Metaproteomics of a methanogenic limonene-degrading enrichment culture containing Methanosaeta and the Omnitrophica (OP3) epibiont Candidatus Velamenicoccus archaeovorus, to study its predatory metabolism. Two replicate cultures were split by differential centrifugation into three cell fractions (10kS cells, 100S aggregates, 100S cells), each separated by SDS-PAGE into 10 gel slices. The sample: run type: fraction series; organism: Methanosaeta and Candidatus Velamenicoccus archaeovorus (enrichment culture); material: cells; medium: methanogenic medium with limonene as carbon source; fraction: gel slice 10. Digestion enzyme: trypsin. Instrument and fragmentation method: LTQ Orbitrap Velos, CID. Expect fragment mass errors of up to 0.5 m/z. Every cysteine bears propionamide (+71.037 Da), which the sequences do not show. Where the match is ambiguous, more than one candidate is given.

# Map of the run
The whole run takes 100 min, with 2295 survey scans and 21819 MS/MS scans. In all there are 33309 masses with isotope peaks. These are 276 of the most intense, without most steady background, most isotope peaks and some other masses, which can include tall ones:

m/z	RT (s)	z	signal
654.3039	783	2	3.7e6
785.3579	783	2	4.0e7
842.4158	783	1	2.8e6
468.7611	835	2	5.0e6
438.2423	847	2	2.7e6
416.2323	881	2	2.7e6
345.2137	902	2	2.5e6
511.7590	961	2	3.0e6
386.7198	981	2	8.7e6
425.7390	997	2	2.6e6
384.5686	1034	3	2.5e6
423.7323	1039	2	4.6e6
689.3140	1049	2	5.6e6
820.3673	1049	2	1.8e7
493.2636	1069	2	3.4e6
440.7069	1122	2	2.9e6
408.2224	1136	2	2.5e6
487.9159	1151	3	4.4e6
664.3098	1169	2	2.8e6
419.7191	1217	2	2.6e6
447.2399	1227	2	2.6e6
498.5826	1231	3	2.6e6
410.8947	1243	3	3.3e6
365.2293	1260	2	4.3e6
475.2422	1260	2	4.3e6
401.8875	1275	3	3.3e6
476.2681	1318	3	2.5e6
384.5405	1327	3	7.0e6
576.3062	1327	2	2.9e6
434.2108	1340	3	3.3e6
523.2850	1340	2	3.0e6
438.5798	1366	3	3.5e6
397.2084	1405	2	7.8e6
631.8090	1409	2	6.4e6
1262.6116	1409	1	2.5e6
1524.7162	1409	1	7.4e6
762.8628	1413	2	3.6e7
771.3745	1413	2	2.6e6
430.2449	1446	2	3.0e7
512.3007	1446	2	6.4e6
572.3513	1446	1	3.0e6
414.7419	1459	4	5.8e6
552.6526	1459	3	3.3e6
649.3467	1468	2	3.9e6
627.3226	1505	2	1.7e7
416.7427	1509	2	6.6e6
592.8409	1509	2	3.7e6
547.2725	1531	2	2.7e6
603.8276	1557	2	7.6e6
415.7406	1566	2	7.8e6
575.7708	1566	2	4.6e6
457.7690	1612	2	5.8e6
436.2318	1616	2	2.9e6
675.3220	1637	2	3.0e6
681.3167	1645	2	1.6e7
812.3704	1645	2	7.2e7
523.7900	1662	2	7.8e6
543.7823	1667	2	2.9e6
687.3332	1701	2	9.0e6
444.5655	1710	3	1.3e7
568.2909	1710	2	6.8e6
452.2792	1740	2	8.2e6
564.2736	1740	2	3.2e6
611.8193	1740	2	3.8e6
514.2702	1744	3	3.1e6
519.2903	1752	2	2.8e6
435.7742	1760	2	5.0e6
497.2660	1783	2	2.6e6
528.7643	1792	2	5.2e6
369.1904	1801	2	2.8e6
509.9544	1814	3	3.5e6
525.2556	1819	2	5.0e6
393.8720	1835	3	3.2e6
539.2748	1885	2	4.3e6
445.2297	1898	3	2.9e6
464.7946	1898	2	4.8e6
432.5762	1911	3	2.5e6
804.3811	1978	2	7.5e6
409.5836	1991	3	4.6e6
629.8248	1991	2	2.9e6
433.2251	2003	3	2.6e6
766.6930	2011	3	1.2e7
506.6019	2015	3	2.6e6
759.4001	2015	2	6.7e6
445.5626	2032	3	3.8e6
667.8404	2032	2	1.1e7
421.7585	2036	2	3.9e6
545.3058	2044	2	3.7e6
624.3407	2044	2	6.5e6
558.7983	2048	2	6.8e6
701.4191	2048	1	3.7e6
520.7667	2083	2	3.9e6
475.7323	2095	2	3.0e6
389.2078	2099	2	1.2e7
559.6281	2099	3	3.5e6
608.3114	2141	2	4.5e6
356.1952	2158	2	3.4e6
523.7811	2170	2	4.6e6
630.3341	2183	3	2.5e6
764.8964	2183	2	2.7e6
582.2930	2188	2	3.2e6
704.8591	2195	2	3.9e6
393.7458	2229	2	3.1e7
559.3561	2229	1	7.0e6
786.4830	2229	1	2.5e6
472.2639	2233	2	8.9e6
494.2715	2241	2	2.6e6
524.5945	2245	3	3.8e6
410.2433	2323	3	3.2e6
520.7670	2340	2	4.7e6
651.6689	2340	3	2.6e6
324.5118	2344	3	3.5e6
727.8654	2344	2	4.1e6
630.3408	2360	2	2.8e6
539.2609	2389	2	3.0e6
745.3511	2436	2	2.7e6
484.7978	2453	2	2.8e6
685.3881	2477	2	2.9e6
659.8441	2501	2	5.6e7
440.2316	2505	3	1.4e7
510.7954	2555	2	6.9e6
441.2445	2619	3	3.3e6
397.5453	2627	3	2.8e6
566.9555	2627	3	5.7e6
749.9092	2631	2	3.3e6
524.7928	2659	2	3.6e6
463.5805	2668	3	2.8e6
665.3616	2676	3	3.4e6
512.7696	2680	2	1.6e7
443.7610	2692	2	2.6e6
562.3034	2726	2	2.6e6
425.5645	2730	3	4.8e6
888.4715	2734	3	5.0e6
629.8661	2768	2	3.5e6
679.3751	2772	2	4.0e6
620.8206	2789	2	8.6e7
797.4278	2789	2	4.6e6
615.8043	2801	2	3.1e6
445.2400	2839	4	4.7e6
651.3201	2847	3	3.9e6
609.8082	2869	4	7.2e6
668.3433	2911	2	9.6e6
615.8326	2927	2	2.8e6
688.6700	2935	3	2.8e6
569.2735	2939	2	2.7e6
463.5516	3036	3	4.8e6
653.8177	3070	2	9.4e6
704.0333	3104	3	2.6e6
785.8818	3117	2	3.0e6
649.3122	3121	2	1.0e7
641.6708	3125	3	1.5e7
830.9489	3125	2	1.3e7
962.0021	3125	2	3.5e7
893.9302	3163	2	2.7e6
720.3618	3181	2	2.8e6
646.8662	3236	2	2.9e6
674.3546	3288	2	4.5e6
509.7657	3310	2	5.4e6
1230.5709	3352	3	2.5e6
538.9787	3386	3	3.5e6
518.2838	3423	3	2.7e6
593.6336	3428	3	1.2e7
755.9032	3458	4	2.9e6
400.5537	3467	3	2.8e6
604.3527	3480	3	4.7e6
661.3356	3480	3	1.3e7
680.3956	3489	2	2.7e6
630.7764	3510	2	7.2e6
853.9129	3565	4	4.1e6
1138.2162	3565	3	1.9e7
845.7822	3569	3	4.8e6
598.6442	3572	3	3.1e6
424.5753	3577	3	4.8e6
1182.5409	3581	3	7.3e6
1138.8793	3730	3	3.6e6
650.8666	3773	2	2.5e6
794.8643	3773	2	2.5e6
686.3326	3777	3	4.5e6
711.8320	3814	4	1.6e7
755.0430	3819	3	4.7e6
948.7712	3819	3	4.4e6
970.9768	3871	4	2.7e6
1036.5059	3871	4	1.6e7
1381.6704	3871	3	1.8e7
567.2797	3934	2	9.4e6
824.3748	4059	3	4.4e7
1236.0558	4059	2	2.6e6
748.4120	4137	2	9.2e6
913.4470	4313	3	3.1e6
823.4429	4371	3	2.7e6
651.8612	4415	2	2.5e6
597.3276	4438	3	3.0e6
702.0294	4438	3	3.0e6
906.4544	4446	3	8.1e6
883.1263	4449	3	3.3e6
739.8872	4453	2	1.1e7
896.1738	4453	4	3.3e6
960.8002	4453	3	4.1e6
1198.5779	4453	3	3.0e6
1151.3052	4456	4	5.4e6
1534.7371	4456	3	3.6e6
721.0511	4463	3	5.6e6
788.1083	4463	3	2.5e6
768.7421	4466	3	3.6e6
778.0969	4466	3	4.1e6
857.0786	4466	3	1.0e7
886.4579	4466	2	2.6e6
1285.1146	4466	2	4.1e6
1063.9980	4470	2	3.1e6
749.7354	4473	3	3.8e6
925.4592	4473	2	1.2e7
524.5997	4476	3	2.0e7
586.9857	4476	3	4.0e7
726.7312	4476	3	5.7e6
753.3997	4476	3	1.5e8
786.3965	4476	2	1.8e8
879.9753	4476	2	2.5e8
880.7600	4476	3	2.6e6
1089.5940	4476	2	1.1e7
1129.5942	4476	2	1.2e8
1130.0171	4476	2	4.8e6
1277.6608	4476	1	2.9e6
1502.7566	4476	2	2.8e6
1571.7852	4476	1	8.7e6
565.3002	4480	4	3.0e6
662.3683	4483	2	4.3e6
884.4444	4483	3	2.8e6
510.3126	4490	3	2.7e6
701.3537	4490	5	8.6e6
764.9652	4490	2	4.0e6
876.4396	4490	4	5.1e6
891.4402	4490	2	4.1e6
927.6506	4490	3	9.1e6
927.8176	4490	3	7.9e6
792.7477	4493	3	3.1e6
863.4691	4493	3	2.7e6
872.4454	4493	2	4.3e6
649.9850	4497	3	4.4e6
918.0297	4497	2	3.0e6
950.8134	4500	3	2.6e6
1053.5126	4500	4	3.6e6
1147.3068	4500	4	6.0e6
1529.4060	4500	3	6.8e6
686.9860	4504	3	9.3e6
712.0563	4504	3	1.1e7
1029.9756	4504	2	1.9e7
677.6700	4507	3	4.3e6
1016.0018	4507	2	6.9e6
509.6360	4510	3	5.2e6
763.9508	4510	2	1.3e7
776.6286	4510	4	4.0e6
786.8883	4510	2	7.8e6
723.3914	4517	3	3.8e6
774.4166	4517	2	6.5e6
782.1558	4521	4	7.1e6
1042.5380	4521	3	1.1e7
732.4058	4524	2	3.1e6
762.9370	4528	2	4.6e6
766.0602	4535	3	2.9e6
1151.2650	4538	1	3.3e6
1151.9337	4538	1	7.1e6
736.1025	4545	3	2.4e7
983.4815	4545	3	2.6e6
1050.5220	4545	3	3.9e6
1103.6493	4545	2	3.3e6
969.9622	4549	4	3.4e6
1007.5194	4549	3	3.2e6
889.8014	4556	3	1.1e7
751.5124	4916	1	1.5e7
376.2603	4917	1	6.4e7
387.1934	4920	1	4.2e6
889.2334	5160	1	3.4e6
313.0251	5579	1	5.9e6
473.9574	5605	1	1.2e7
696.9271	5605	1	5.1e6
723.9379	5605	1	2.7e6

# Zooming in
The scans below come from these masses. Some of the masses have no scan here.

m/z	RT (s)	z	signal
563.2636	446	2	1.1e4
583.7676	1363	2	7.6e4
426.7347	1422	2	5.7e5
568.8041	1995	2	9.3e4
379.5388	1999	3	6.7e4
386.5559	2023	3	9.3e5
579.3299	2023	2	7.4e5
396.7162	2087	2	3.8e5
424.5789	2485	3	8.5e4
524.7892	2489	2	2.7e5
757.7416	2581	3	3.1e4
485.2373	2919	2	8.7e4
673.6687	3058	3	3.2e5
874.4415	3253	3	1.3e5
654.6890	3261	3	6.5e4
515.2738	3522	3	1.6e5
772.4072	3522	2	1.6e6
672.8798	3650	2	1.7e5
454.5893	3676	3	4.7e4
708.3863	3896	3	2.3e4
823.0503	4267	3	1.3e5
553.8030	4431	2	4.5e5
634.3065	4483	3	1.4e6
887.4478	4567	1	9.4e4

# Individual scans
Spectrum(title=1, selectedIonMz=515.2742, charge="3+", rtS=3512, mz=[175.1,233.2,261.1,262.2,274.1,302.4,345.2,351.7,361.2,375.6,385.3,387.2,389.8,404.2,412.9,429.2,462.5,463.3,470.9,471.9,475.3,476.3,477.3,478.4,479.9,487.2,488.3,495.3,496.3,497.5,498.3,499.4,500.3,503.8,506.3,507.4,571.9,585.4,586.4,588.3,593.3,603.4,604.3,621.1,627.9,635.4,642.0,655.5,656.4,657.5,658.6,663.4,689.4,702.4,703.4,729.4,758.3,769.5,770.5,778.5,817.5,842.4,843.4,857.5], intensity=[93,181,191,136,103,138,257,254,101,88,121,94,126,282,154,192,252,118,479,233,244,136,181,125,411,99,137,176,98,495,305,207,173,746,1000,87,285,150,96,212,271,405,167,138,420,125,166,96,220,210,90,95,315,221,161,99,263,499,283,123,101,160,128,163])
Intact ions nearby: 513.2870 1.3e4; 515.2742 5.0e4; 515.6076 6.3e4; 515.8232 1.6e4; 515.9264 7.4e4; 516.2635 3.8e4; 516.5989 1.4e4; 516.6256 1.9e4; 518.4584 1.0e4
Best match: EGINVDTIVQNVSR
Confidence: near certain, 99%
Next best: none found
Assignments:
603.4 y5
475.3 y4
702.4 y6
495.3 b5-H2O
604.3 y5 13C
642.0 b12++
842.4 b8
585.4 y5-H2O
361.2 y3
729.4 b7
175.1 y1

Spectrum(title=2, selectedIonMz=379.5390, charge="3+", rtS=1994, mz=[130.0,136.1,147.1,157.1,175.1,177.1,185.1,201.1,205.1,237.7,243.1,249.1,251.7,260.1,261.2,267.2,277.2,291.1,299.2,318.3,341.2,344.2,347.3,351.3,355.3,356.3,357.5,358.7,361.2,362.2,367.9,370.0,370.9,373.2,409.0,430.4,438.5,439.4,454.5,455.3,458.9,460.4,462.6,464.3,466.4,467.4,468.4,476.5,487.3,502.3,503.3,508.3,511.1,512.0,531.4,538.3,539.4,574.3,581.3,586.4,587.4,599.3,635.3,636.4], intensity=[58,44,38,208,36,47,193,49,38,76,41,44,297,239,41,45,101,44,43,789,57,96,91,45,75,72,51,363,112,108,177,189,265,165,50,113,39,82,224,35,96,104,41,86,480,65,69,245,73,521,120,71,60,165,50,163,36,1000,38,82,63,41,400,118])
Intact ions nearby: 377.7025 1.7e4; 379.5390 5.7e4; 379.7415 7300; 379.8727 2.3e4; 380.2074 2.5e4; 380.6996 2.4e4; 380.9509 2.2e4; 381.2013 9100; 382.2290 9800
Best match: KMLEPYDLK
Confidence: near certain, 98%
Next best: none found
Assignments:
318.3 y5++
502.3 b4
635.3 y5
251.7 b4++
260.1 b2 or y2
538.3 y4
503.3 b4 13C
636.4 y5 13C
430.4 b7-H2O++ or y7-H2O++
439.4 y7++ or b7++
136.1 Y immonium
599.3 b5
581.3 b5-H2O
147.1 y1
539.4 y4 13C

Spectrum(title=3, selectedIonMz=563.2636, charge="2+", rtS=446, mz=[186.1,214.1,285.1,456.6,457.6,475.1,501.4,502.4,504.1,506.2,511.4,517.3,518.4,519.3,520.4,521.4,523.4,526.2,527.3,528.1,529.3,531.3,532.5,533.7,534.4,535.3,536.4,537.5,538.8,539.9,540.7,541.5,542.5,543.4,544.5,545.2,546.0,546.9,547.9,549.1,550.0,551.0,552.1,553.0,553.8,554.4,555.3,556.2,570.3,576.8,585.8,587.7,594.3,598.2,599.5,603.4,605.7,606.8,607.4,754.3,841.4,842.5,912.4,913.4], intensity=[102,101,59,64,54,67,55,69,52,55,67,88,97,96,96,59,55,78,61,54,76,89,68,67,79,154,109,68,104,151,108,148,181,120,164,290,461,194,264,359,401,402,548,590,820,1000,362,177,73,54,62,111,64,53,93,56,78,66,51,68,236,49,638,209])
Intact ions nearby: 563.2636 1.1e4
Best match: NVASM(ox)SGSASAK
Confidence: near certain, 99%
Next best: none found
Assignments:
554.4 precursor-H2O++
912.4 y10
841.4 y9
913.4 y10 13C
186.1 a2
214.1 b2
754.3 y8
285.1 b3
501.4 b5-H2O
607.4 y7
842.5 y9 13C

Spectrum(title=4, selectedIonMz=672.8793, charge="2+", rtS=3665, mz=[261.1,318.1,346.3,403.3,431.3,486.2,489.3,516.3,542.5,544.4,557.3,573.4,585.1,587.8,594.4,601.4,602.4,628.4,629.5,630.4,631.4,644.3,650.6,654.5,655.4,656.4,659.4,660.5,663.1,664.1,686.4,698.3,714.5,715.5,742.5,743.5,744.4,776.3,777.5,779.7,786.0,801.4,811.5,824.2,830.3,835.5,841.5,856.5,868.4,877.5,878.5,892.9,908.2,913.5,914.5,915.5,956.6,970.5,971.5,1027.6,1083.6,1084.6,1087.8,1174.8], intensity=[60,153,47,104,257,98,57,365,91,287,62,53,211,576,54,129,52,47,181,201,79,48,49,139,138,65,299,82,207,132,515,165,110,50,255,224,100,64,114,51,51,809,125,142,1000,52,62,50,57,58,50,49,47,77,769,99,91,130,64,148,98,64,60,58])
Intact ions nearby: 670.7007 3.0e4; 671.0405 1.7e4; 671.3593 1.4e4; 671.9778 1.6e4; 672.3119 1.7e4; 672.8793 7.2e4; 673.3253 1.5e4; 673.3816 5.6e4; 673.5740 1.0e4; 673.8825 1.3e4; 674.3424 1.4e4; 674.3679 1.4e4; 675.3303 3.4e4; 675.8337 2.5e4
Best match: AVFIIDPEATIR
Confidence: near certain, 99%
Next best: none found
Assignments:
801.4 y7
914.5 y8
587.8 y10++
686.4 y6
516.3 a5
659.4 b6
544.4 b5
431.3 b4
318.1 b3
1027.6 y9
403.3 a4
915.5 y8 13C
956.6 b9
660.5 b6 13C

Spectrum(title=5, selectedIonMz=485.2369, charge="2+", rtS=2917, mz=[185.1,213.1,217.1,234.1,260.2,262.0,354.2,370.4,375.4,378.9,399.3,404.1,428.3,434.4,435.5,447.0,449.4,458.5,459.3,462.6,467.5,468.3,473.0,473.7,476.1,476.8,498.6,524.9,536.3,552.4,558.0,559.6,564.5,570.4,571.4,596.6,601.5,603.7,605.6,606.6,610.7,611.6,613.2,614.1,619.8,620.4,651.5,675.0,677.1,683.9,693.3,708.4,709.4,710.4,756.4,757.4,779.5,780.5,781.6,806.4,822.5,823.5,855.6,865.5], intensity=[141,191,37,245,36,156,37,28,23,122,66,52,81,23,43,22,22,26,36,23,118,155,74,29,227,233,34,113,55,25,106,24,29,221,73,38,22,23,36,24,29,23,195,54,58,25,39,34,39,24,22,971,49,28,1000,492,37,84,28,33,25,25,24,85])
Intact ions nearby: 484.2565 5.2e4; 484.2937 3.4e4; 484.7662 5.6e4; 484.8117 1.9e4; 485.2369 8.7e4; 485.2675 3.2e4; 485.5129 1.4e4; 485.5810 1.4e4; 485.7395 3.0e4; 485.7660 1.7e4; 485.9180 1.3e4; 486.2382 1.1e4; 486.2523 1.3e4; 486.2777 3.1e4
Best match: NFGDFEIK
Confidence: near certain, 99%
Next best: none found
Assignments:
708.4 y6
234.1 a2
476.1 precursor-H2O++
262.0 b2
428.3 y7++
536.3 y4
709.4 y6 13C
260.2 y2
806.4 b7-NH3
693.3 b6-NH3

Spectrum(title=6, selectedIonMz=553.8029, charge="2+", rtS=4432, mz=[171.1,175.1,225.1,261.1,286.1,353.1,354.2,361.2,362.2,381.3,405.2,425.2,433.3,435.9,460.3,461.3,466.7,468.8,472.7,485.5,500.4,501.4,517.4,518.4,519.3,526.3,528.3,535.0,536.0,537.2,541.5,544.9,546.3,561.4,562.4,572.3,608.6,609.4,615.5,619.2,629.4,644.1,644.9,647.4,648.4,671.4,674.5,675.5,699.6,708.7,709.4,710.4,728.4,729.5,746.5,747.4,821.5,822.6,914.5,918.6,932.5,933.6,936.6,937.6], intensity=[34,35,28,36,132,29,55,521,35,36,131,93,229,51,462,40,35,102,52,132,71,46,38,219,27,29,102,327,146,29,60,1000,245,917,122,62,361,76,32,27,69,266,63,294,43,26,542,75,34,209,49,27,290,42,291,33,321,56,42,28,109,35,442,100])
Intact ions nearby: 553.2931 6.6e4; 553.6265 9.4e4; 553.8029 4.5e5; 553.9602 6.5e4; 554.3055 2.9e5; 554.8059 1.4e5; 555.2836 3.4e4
Best match: GLDFLTVWR
Confidence: near certain, 99%
Next best: none found
Assignments:
544.9 precursor-H2O++
561.4 y4
674.5 y5
361.2 y2
460.3 y3
936.6 y7
821.5 y6
647.4 b6
746.5 b7
728.4 b7-H2O
546.3 b5
433.3 b4
518.4 a5
286.1 b3
562.4 y4 13C
932.5 b8
468.8 y7++
528.3 b5-H2O
937.6 y7 13C
675.5 y5 13C
629.4 b6-H2O
822.6 y6 13C
648.4 b6 13C
914.5 b8-H2O
729.5 b7-H2O 13C
461.3 y3 13C
933.6 b8 13C
175.1 y1
362.2 y2 13C
171.1 b2
747.4 b7 13C

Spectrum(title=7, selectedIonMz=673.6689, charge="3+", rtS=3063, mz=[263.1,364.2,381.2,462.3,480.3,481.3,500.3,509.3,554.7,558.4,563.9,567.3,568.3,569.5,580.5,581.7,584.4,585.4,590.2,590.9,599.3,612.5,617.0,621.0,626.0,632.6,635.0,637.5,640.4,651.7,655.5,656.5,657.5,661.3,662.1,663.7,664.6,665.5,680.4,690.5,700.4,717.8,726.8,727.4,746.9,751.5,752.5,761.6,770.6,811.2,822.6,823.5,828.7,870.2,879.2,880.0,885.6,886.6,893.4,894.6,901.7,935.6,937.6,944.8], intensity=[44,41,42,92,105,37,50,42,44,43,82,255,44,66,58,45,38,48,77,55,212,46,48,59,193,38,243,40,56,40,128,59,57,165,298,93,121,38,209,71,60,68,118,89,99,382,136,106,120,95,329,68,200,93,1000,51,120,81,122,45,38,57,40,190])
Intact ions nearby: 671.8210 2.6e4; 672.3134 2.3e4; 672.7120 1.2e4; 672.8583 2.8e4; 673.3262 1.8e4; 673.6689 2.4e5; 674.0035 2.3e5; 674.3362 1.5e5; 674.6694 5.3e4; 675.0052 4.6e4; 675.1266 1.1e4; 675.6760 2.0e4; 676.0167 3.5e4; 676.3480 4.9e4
Best match: MMTYLKDDQAAALSVYAK
Confidence: near certain, 99%
Next best: none found
Assignments:
879.2 y16++
751.5 y7
822.6 y8
567.3 y5
635.0 b11++
599.3 b10++
680.4 y6
828.7 y15++
944.8 y17++
661.3 b12-H2O++
752.5 y7 13C
893.4 y9 or b16-NH3++
770.6 b14++
726.8 b13++
480.3 y4
746.9 y14++
870.2 y16-H2O++
462.3 y4-H2O
563.9 b9++
690.5 y13++
823.5 y8 13C
640.4 b5
568.3 y5 13C
263.1 b2
509.3 b4-H2O
381.2 y3
364.2 b3
481.3 y4 13C

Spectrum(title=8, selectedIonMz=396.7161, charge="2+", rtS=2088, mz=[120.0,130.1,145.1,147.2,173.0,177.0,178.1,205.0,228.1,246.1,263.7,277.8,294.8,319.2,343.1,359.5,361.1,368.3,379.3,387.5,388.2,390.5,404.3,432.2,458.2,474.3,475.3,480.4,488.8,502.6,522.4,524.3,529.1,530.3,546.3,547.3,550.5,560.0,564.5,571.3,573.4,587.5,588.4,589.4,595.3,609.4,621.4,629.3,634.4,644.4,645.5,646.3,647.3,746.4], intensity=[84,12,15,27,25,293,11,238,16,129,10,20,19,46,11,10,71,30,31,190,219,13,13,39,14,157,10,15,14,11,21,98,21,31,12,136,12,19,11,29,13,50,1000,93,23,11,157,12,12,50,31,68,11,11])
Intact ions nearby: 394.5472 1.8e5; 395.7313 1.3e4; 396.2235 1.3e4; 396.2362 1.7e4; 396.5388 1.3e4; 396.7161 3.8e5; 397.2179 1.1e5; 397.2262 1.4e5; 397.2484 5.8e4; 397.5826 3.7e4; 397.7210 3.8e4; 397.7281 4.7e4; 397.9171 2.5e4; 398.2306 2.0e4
Best match: GFNLDVK
Confidence: near certain, 99%
Next best: none found
Assignments:
588.4 y5
177.0 a2
205.0 b2
387.5 precursor-H2O++
474.3 y4
547.3 b5
246.1 y2
589.4 y5 13C
120.0 F immonium
361.1 y3
646.3 b6
319.2 b3
432.2 b4
530.3 b5-NH3
368.3 y6++
571.3 y5-NH3
147.2 y1
647.3 b6 13C
475.3 y4 13C

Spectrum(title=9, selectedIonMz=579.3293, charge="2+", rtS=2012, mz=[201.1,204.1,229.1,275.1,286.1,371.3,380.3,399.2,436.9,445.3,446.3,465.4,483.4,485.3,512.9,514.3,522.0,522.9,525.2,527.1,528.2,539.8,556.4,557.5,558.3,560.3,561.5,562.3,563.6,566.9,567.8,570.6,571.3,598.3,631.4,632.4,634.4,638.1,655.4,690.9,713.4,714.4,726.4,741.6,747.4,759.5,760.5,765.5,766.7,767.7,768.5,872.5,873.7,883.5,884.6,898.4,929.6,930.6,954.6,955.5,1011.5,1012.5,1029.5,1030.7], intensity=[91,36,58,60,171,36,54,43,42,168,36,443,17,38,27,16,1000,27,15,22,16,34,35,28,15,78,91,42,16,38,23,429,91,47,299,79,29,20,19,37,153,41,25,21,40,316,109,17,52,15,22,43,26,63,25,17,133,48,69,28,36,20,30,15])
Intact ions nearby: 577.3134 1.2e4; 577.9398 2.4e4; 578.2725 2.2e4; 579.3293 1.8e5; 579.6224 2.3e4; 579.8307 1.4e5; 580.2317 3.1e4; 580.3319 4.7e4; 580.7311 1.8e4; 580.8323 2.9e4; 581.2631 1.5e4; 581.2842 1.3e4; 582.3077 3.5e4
Best match: DLGLKADGIAGK
Confidence: near certain, 99%
Next best: none found
Assignments:
522.0 y11++
465.4 y10++
570.6 precursor-H2O++
759.5 y8
631.4 y7
286.1 b3
445.3 y5
713.4 b7
929.6 y10
760.5 y8 13C
201.1 a2
632.4 y7 13C
560.3 y6
954.6 b10
883.5 b9
275.1 y3
229.1 b2
380.3 y8++
930.6 y10 13C
598.3 b6
872.5 y9
399.2 b4
436.9 y9++
714.4 b7 13C
204.1 y2
446.3 y5 13C
1011.5 b11
955.5 b10 13C
884.6 b9 13C
1012.5 b11 13C

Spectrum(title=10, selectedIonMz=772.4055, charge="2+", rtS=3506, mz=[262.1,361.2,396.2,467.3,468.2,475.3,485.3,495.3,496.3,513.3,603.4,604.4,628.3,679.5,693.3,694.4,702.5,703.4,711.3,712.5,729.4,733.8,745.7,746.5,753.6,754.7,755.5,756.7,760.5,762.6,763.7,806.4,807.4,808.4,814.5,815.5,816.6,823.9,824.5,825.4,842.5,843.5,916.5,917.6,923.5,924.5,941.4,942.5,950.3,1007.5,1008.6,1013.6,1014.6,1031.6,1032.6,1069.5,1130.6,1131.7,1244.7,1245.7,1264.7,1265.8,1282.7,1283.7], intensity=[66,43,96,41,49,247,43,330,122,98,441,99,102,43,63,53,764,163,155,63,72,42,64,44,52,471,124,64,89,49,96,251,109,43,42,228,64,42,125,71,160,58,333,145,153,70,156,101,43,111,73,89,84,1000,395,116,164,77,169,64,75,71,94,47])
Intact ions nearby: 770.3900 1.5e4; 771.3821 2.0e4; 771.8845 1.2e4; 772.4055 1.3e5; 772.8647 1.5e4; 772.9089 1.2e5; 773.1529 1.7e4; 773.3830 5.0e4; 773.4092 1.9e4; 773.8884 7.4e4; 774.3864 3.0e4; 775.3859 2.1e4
Same neutral mass as scan 1, at another charge and at about the same time. Shared peaks include scan 1's b7, b8, y3, y4, y5 and y6.
Best match: EGINVDTIVQNVSR
Confidence: near certain, 99%
Next best: none found
Assignments:
1031.6 y9
702.5 y6
603.4 y5
1032.6 y9 13C
916.5 y8
495.3 b5-H2O
475.3 y4
815.5 y7
1244.7 y11
1130.6 y10
703.4 y6 13C
842.5 b8
941.4 b9
711.3 b7-H2O
923.5 b9-H2O
917.6 y8 13C
824.5 b8-H2O
1069.5 b10
628.3 b6
942.5 b9 13C
604.4 y5 13C
513.3 b5
396.2 b4-H2O
763.7 precursor-H2O++
1282.7 b12
1013.6 y9-H2O
1131.7 y10 13C
1264.7 b12-H2O
729.4 b7
262.1 y2
816.6 y7 13C
1245.7 y11 13C
712.5 b7-H2O 13C
843.5 b8 13C
1283.7 b12 13C
361.2 y3
679.5 y12++
485.3 a5
814.5 a8

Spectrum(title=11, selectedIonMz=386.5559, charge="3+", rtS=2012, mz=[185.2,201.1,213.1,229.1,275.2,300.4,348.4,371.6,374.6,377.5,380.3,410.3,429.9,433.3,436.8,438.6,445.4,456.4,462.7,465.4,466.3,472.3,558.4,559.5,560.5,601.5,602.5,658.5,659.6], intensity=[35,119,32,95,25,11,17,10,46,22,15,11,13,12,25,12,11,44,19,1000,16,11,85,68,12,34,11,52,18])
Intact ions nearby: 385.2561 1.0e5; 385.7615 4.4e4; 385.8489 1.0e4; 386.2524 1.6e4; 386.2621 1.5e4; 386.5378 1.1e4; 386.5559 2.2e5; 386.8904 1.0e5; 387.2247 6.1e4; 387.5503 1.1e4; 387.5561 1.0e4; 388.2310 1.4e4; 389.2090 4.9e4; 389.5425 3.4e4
Same neutral mass as scan 9, in a different charge state and at about the same time. Recurring here: that scan's b2, y3, y9++ and y10++.
Best match: DLGLKADGIAGK
Confidence: near certain, 99%
Next best: none found
Assignments:
465.4 y10++
201.1 a2
229.1 b2
456.4 y10-H2O++
436.8 y9++
275.2 y3

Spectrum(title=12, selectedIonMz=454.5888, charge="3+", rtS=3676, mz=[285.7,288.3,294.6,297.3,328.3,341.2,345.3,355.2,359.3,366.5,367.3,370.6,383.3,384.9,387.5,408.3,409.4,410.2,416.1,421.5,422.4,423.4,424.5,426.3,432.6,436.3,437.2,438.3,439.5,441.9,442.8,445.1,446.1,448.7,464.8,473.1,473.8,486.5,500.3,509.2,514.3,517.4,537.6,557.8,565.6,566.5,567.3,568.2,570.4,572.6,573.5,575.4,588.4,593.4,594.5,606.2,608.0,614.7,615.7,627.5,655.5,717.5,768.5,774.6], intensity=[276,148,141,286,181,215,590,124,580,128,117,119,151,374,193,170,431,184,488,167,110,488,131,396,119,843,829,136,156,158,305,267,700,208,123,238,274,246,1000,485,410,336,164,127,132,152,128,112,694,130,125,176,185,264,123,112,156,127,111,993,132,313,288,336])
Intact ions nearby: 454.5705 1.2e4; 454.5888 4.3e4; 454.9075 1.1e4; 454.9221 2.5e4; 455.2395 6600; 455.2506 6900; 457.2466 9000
Best match: RLEDLFATAGLR
Confidence: near certain, 99%
Next best: none found
Assignments:
627.5 b5
345.3 y3
423.4 b7++
509.2 b9++
514.3 b4
517.4 y5
588.4 y6
328.3 y3-NH3
288.3 y2

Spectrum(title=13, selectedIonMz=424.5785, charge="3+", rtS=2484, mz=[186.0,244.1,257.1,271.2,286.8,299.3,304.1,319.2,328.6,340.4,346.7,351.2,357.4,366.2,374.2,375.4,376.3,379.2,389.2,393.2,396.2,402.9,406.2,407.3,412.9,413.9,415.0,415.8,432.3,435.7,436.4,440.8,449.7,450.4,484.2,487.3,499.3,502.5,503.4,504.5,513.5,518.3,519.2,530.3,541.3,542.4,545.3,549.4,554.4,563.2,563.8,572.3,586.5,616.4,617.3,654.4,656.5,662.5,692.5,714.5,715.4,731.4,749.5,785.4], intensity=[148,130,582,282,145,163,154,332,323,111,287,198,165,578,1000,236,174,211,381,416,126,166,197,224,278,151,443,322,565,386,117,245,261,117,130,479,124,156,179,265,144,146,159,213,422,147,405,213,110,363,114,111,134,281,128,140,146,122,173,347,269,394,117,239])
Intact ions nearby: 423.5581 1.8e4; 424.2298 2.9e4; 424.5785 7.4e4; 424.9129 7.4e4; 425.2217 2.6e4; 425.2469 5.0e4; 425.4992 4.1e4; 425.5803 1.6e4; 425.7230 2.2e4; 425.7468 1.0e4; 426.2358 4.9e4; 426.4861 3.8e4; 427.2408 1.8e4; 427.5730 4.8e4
Best match: GKEILDEIVQK
Confidence: near certain, 99%
Next best: none found
Assignments:
374.2 y3
257.1 y2-H2O
366.2 y6++
487.3 y4
541.3 b5
393.2 b7++
731.4 y6
563.2 b10++
328.6 b6++
271.2 b5++
616.4 y5
449.7 b8++
785.4 b7
375.4 y3 13C
542.4 b5 13C
656.5 b6
617.3 y5 13C
499.3 b9++

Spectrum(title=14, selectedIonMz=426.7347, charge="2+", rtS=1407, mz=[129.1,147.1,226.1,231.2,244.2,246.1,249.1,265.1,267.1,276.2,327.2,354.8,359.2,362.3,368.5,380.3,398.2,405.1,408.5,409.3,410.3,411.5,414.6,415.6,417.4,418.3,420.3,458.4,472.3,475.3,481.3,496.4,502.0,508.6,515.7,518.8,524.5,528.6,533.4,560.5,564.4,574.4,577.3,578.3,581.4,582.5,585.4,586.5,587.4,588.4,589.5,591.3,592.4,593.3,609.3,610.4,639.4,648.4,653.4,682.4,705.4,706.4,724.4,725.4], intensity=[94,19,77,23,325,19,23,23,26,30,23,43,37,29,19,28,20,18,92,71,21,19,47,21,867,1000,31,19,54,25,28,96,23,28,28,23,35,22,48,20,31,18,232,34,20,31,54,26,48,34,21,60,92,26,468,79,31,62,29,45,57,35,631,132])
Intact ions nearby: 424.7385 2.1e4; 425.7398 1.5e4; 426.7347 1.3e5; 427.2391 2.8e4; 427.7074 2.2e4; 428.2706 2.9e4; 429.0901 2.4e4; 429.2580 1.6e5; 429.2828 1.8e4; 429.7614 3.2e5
Best match: KFGFEPK
Confidence: toss-up, 45%
Next best: none found
Assignments:
417.4 precursor-H2O++
724.4 y6
609.3 b5
244.2 y2
577.3 y5
725.4 y6 13C
129.1 y1-H2O
592.4 b5-NH3
610.4 b5 13C
226.1 y2-H2O
591.3 b5-H2O
578.3 y5 13C
276.2 b2
593.3 b5-NH3 13C
147.1 y1

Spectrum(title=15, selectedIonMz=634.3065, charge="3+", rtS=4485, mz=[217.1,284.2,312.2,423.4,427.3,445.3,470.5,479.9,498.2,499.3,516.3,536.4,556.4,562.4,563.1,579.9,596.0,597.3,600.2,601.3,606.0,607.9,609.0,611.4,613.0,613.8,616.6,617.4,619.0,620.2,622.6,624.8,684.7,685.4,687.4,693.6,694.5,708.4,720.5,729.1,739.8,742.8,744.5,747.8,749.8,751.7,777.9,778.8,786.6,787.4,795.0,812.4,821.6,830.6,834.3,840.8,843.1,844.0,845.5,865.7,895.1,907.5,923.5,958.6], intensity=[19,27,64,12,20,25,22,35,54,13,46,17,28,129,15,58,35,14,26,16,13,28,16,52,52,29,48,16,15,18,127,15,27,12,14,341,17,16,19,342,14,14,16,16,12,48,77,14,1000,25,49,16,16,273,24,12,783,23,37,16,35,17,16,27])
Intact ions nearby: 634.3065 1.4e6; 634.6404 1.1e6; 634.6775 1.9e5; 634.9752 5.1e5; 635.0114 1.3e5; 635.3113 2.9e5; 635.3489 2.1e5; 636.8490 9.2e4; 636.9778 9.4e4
Best match: DTLDALNSILTDMHEGR
Confidence: near certain, 99%
Next best: none found
Assignments:
786.6 y14++
843.1 y15++
729.1 y13++
693.6 y12++
830.6 b8
562.4 y15+++
312.2 b3-H2O
516.3 b5
845.5 y7
479.9 y8++
958.6 y8
445.3 b4

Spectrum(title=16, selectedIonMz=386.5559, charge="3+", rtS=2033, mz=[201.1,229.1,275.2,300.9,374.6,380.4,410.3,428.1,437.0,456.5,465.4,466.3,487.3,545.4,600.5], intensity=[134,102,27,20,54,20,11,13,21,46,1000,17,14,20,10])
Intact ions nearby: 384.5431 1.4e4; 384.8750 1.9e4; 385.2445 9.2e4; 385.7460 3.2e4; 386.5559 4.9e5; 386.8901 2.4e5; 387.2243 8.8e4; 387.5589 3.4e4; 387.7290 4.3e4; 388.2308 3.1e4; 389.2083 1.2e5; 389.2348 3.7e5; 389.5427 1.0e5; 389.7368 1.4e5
Same precursor as scan 11 and at about the same time. The peaks in common include scan 11's b2, y3, y9++ and y10++.
Best match: DLGLKADGIAGK
Confidence: very likely, 90%
Next best: none found
Assignments:
465.4 y10++
201.1 a2
229.1 b2
456.5 y10-H2O++
275.2 y3
437.0 y9++

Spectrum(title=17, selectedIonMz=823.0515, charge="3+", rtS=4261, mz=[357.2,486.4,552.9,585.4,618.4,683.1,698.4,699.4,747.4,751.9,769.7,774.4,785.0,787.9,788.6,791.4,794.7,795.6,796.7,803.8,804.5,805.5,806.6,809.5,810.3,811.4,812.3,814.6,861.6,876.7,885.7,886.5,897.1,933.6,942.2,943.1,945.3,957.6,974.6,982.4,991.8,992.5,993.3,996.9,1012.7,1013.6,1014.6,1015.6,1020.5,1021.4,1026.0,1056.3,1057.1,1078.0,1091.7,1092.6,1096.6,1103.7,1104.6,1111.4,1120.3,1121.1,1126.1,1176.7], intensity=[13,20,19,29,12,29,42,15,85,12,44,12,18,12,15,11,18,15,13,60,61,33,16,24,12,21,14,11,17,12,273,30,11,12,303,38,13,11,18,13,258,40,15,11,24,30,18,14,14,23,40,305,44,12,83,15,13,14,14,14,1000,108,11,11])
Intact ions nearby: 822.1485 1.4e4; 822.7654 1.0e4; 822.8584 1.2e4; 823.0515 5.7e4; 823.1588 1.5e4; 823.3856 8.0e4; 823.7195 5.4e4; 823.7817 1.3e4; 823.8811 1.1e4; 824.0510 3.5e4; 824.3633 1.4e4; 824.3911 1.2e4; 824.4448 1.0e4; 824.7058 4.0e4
Best match: DIGAEVIYLEEMPEEERGEMK
Confidence: near certain, 99%
Next best: none found
Assignments:
1120.3 y19++
1056.3 y17++
942.2 y15++
885.7 y14++
991.8 y16++
747.4 y12++ or y19+++
1091.7 y18++
803.8 y13++
698.4 b7
585.4 b6
683.1 y11++
699.4 b7 13C

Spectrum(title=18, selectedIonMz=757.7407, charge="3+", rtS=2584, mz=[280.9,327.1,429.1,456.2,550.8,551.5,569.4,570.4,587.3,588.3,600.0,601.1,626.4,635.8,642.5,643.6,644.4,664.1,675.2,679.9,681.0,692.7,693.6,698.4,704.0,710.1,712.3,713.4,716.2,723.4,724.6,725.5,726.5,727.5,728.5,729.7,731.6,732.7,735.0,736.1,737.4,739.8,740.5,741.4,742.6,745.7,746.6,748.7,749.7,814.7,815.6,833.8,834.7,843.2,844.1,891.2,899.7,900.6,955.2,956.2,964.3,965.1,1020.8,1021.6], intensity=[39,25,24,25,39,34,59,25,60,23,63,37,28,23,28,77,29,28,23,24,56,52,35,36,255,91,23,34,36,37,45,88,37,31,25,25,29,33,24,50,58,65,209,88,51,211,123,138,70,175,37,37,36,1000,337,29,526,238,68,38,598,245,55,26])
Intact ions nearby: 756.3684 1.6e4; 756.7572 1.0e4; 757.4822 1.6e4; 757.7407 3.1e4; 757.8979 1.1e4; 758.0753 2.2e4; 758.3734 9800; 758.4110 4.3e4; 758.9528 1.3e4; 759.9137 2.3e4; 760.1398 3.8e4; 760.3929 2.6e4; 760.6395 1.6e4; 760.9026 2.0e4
Best match: GSSIELGENVSVAHGAVIHGPIK
Confidence: near certain, 99%
Next best: none found
Assignments:
843.2 y17++
964.3 y19++
899.7 y18++
814.7 y16++
710.1 y21+++
587.3 b6
588.3 b6 13C

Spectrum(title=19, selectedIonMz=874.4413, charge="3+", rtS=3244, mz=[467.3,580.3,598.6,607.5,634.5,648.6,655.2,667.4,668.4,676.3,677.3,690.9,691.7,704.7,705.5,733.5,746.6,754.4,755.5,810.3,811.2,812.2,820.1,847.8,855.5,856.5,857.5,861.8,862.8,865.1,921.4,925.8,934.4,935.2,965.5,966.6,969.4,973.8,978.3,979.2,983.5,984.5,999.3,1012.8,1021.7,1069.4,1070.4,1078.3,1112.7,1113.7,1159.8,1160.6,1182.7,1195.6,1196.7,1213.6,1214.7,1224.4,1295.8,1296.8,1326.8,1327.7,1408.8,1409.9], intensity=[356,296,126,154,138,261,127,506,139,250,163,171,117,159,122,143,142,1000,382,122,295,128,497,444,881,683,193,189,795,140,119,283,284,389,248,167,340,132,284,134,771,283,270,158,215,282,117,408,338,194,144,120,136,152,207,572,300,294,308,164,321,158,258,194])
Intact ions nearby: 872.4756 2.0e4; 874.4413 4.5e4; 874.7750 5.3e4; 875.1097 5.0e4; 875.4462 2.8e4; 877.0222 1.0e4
Best match: YKVTAIGGDNYIITEQTSSLYER
Confidence: near certain, 99%
Next best: none found
Assignments:
754.4 y6
855.5 y7
983.5 y8
1213.6 y10
667.4 y5
820.1 b15++
1078.3 b20++
467.3 y3
1112.7 y9
1326.8 y11
1295.8 b12
1214.7 y10 13C
580.3 y4
811.2 b15-H2O++
1224.4 b22++
934.4 b17++
978.3 b18++
984.5 y8 13C
648.6 b12++
1408.8 b13
676.3 b6
965.5 y8-H2O
1021.7 b19++
1113.7 y9 13C
1409.9 b13 13C
966.6 y8-H2O 13C
1296.8 b12 13C
1327.7 y11 13C
607.5 y10++
1195.6 y10-H2O
1159.8 b21++
733.5 b7
746.6 b14-H2O++
668.4 y5 13C
1182.7 b11
973.8 y17++

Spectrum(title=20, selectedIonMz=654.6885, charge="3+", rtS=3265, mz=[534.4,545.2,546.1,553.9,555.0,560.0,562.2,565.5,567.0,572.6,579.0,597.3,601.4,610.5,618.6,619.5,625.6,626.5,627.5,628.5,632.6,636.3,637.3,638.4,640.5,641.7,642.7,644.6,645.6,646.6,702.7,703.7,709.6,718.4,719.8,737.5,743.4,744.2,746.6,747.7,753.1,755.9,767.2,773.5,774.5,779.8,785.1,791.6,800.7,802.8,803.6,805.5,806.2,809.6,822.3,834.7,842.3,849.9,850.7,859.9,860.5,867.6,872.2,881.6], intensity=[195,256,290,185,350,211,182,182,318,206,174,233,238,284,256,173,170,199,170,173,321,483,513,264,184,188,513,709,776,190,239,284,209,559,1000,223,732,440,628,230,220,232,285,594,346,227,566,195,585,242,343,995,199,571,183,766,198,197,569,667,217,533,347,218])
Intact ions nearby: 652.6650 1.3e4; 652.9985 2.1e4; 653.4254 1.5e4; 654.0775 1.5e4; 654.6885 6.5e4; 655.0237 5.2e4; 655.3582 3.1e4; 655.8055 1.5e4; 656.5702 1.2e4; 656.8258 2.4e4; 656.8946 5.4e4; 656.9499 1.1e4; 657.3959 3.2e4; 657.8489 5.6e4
Best match: SKNFQVGDTELVVSLTPK
Confidence: very likely, 90%
Next best: none found
Assignments:
743.4 y7 or y14++
859.9 b16++
809.6 b15++
610.5 b11++
601.4 y11++ or b11-H2O++
753.1 b14++
709.6 b13++
553.9 b10++

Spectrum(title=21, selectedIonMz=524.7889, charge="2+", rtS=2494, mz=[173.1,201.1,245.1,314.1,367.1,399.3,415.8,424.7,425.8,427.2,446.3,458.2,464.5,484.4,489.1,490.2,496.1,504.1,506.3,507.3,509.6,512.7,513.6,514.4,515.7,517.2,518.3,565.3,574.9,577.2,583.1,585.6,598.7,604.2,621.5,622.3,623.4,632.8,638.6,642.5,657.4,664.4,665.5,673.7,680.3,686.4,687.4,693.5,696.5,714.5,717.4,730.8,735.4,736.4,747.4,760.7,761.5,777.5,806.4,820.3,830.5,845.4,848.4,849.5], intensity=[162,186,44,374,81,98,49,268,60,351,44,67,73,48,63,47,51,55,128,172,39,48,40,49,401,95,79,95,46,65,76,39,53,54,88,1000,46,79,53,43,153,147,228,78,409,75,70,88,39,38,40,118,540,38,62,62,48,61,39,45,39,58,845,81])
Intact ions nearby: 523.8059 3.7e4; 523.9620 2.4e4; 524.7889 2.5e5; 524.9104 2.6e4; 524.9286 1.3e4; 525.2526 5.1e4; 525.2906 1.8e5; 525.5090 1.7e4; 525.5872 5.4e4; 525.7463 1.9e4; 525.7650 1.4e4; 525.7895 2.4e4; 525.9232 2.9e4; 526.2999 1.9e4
Best match: SILLGTEMGK
Confidence: near certain, 99%
Next best: none found
Assignments:
622.3 y6
848.4 y8
735.4 y7
515.7 precursor-H2O++
314.1 b3
427.2 b4
424.7 y8++
201.1 b2
173.1 a2
399.3 a4
565.3 y5
849.5 y8 13C
686.4 a7
845.4 b8
604.2 y6-H2O
484.4 b5
623.4 y6 13C
446.3 y4-H2O
717.4 y7-H2O
830.5 y8-H2O
714.5 b7
736.4 y7 13C

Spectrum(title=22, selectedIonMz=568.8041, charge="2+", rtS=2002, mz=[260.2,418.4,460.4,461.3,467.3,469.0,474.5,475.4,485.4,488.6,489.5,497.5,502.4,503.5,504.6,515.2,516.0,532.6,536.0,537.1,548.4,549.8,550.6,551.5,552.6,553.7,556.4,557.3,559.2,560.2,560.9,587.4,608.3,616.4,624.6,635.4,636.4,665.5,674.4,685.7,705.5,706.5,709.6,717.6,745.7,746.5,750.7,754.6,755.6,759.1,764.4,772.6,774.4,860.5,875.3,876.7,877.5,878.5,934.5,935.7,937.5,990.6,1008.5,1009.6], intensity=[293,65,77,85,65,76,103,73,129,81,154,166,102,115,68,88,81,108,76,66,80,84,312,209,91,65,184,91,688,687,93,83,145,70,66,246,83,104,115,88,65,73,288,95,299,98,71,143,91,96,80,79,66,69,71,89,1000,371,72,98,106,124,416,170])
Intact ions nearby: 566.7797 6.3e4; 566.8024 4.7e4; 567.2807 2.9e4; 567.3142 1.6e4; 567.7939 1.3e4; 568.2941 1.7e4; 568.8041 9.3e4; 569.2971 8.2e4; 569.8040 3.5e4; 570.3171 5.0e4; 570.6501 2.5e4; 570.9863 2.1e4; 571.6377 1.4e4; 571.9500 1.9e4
Best match: KMLEPYDLK
Confidence: near certain, 98%
Next best: none found
Assignments:
877.5 y7
1008.5 y8
878.5 y7 13C
260.2 b2 or y2
635.4 y5
1009.6 y8 13C
990.6 b8
502.4 b4
636.4 y5 13C
764.4 y6

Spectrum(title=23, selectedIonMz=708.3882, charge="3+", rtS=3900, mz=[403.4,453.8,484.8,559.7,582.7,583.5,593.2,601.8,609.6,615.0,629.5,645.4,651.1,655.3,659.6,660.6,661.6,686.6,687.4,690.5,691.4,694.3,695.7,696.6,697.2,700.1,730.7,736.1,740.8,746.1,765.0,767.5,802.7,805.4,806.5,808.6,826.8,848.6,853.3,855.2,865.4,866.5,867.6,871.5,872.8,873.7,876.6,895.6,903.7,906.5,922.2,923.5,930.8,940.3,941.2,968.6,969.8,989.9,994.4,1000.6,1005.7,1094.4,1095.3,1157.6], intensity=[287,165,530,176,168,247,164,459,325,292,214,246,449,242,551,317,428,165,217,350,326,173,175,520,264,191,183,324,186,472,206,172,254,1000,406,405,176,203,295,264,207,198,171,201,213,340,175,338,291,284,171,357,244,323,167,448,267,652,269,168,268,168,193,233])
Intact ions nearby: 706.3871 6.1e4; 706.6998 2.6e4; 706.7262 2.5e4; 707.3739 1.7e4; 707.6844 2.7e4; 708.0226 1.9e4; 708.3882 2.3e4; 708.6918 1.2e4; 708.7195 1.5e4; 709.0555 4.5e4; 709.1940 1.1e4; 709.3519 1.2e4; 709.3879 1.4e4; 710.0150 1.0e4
Best match: LGFTTITRVEVTPDLSFAR
Confidence: near certain, 99%
Next best: none found
Assignments:
805.4 y7
659.6 b12++
746.1 y13++
806.5 y7 13C
609.6 b11++
853.3 y15++
903.7 y16++
403.4 y7++
906.5 y8
1005.7 y18++ or y9
802.7 y14++
559.7 b10++
695.7 y12++
453.8 y8++
593.2 y5

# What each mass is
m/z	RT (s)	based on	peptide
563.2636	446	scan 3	NVASM(ox)SGSASAK
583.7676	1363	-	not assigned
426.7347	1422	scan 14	KFGFEPK (only a guess)
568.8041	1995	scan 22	KMLEPYDLK
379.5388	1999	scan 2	KMLEPYDLK
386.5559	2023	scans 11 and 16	DLGLKADGIAGK
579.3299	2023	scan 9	DLGLKADGIAGK
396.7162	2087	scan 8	GFNLDVK
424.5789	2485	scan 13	GKEILDEIVQK
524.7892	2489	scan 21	SILLGTEMGK
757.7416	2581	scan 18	GSSIELGENVSVAHGAVIHGPIK
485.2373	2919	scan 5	NFGDFEIK
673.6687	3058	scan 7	MMTYLKDDQAAALSVYAK
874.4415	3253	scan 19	YKVTAIGGDNYIITEQTSSLYER
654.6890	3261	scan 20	SKNFQVGDTELVVSLTPK
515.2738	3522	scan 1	EGINVDTIVQNVSR
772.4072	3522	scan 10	EGINVDTIVQNVSR
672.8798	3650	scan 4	AVFIIDPEATIR
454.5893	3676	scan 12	RLEDLFATAGLR
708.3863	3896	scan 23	LGFTTITRVEVTPDLSFAR
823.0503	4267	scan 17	DIGAEVIYLEEMPEEERGEMK
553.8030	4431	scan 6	GLDFLTVWR
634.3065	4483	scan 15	DTLDALNSILTDMHEGR
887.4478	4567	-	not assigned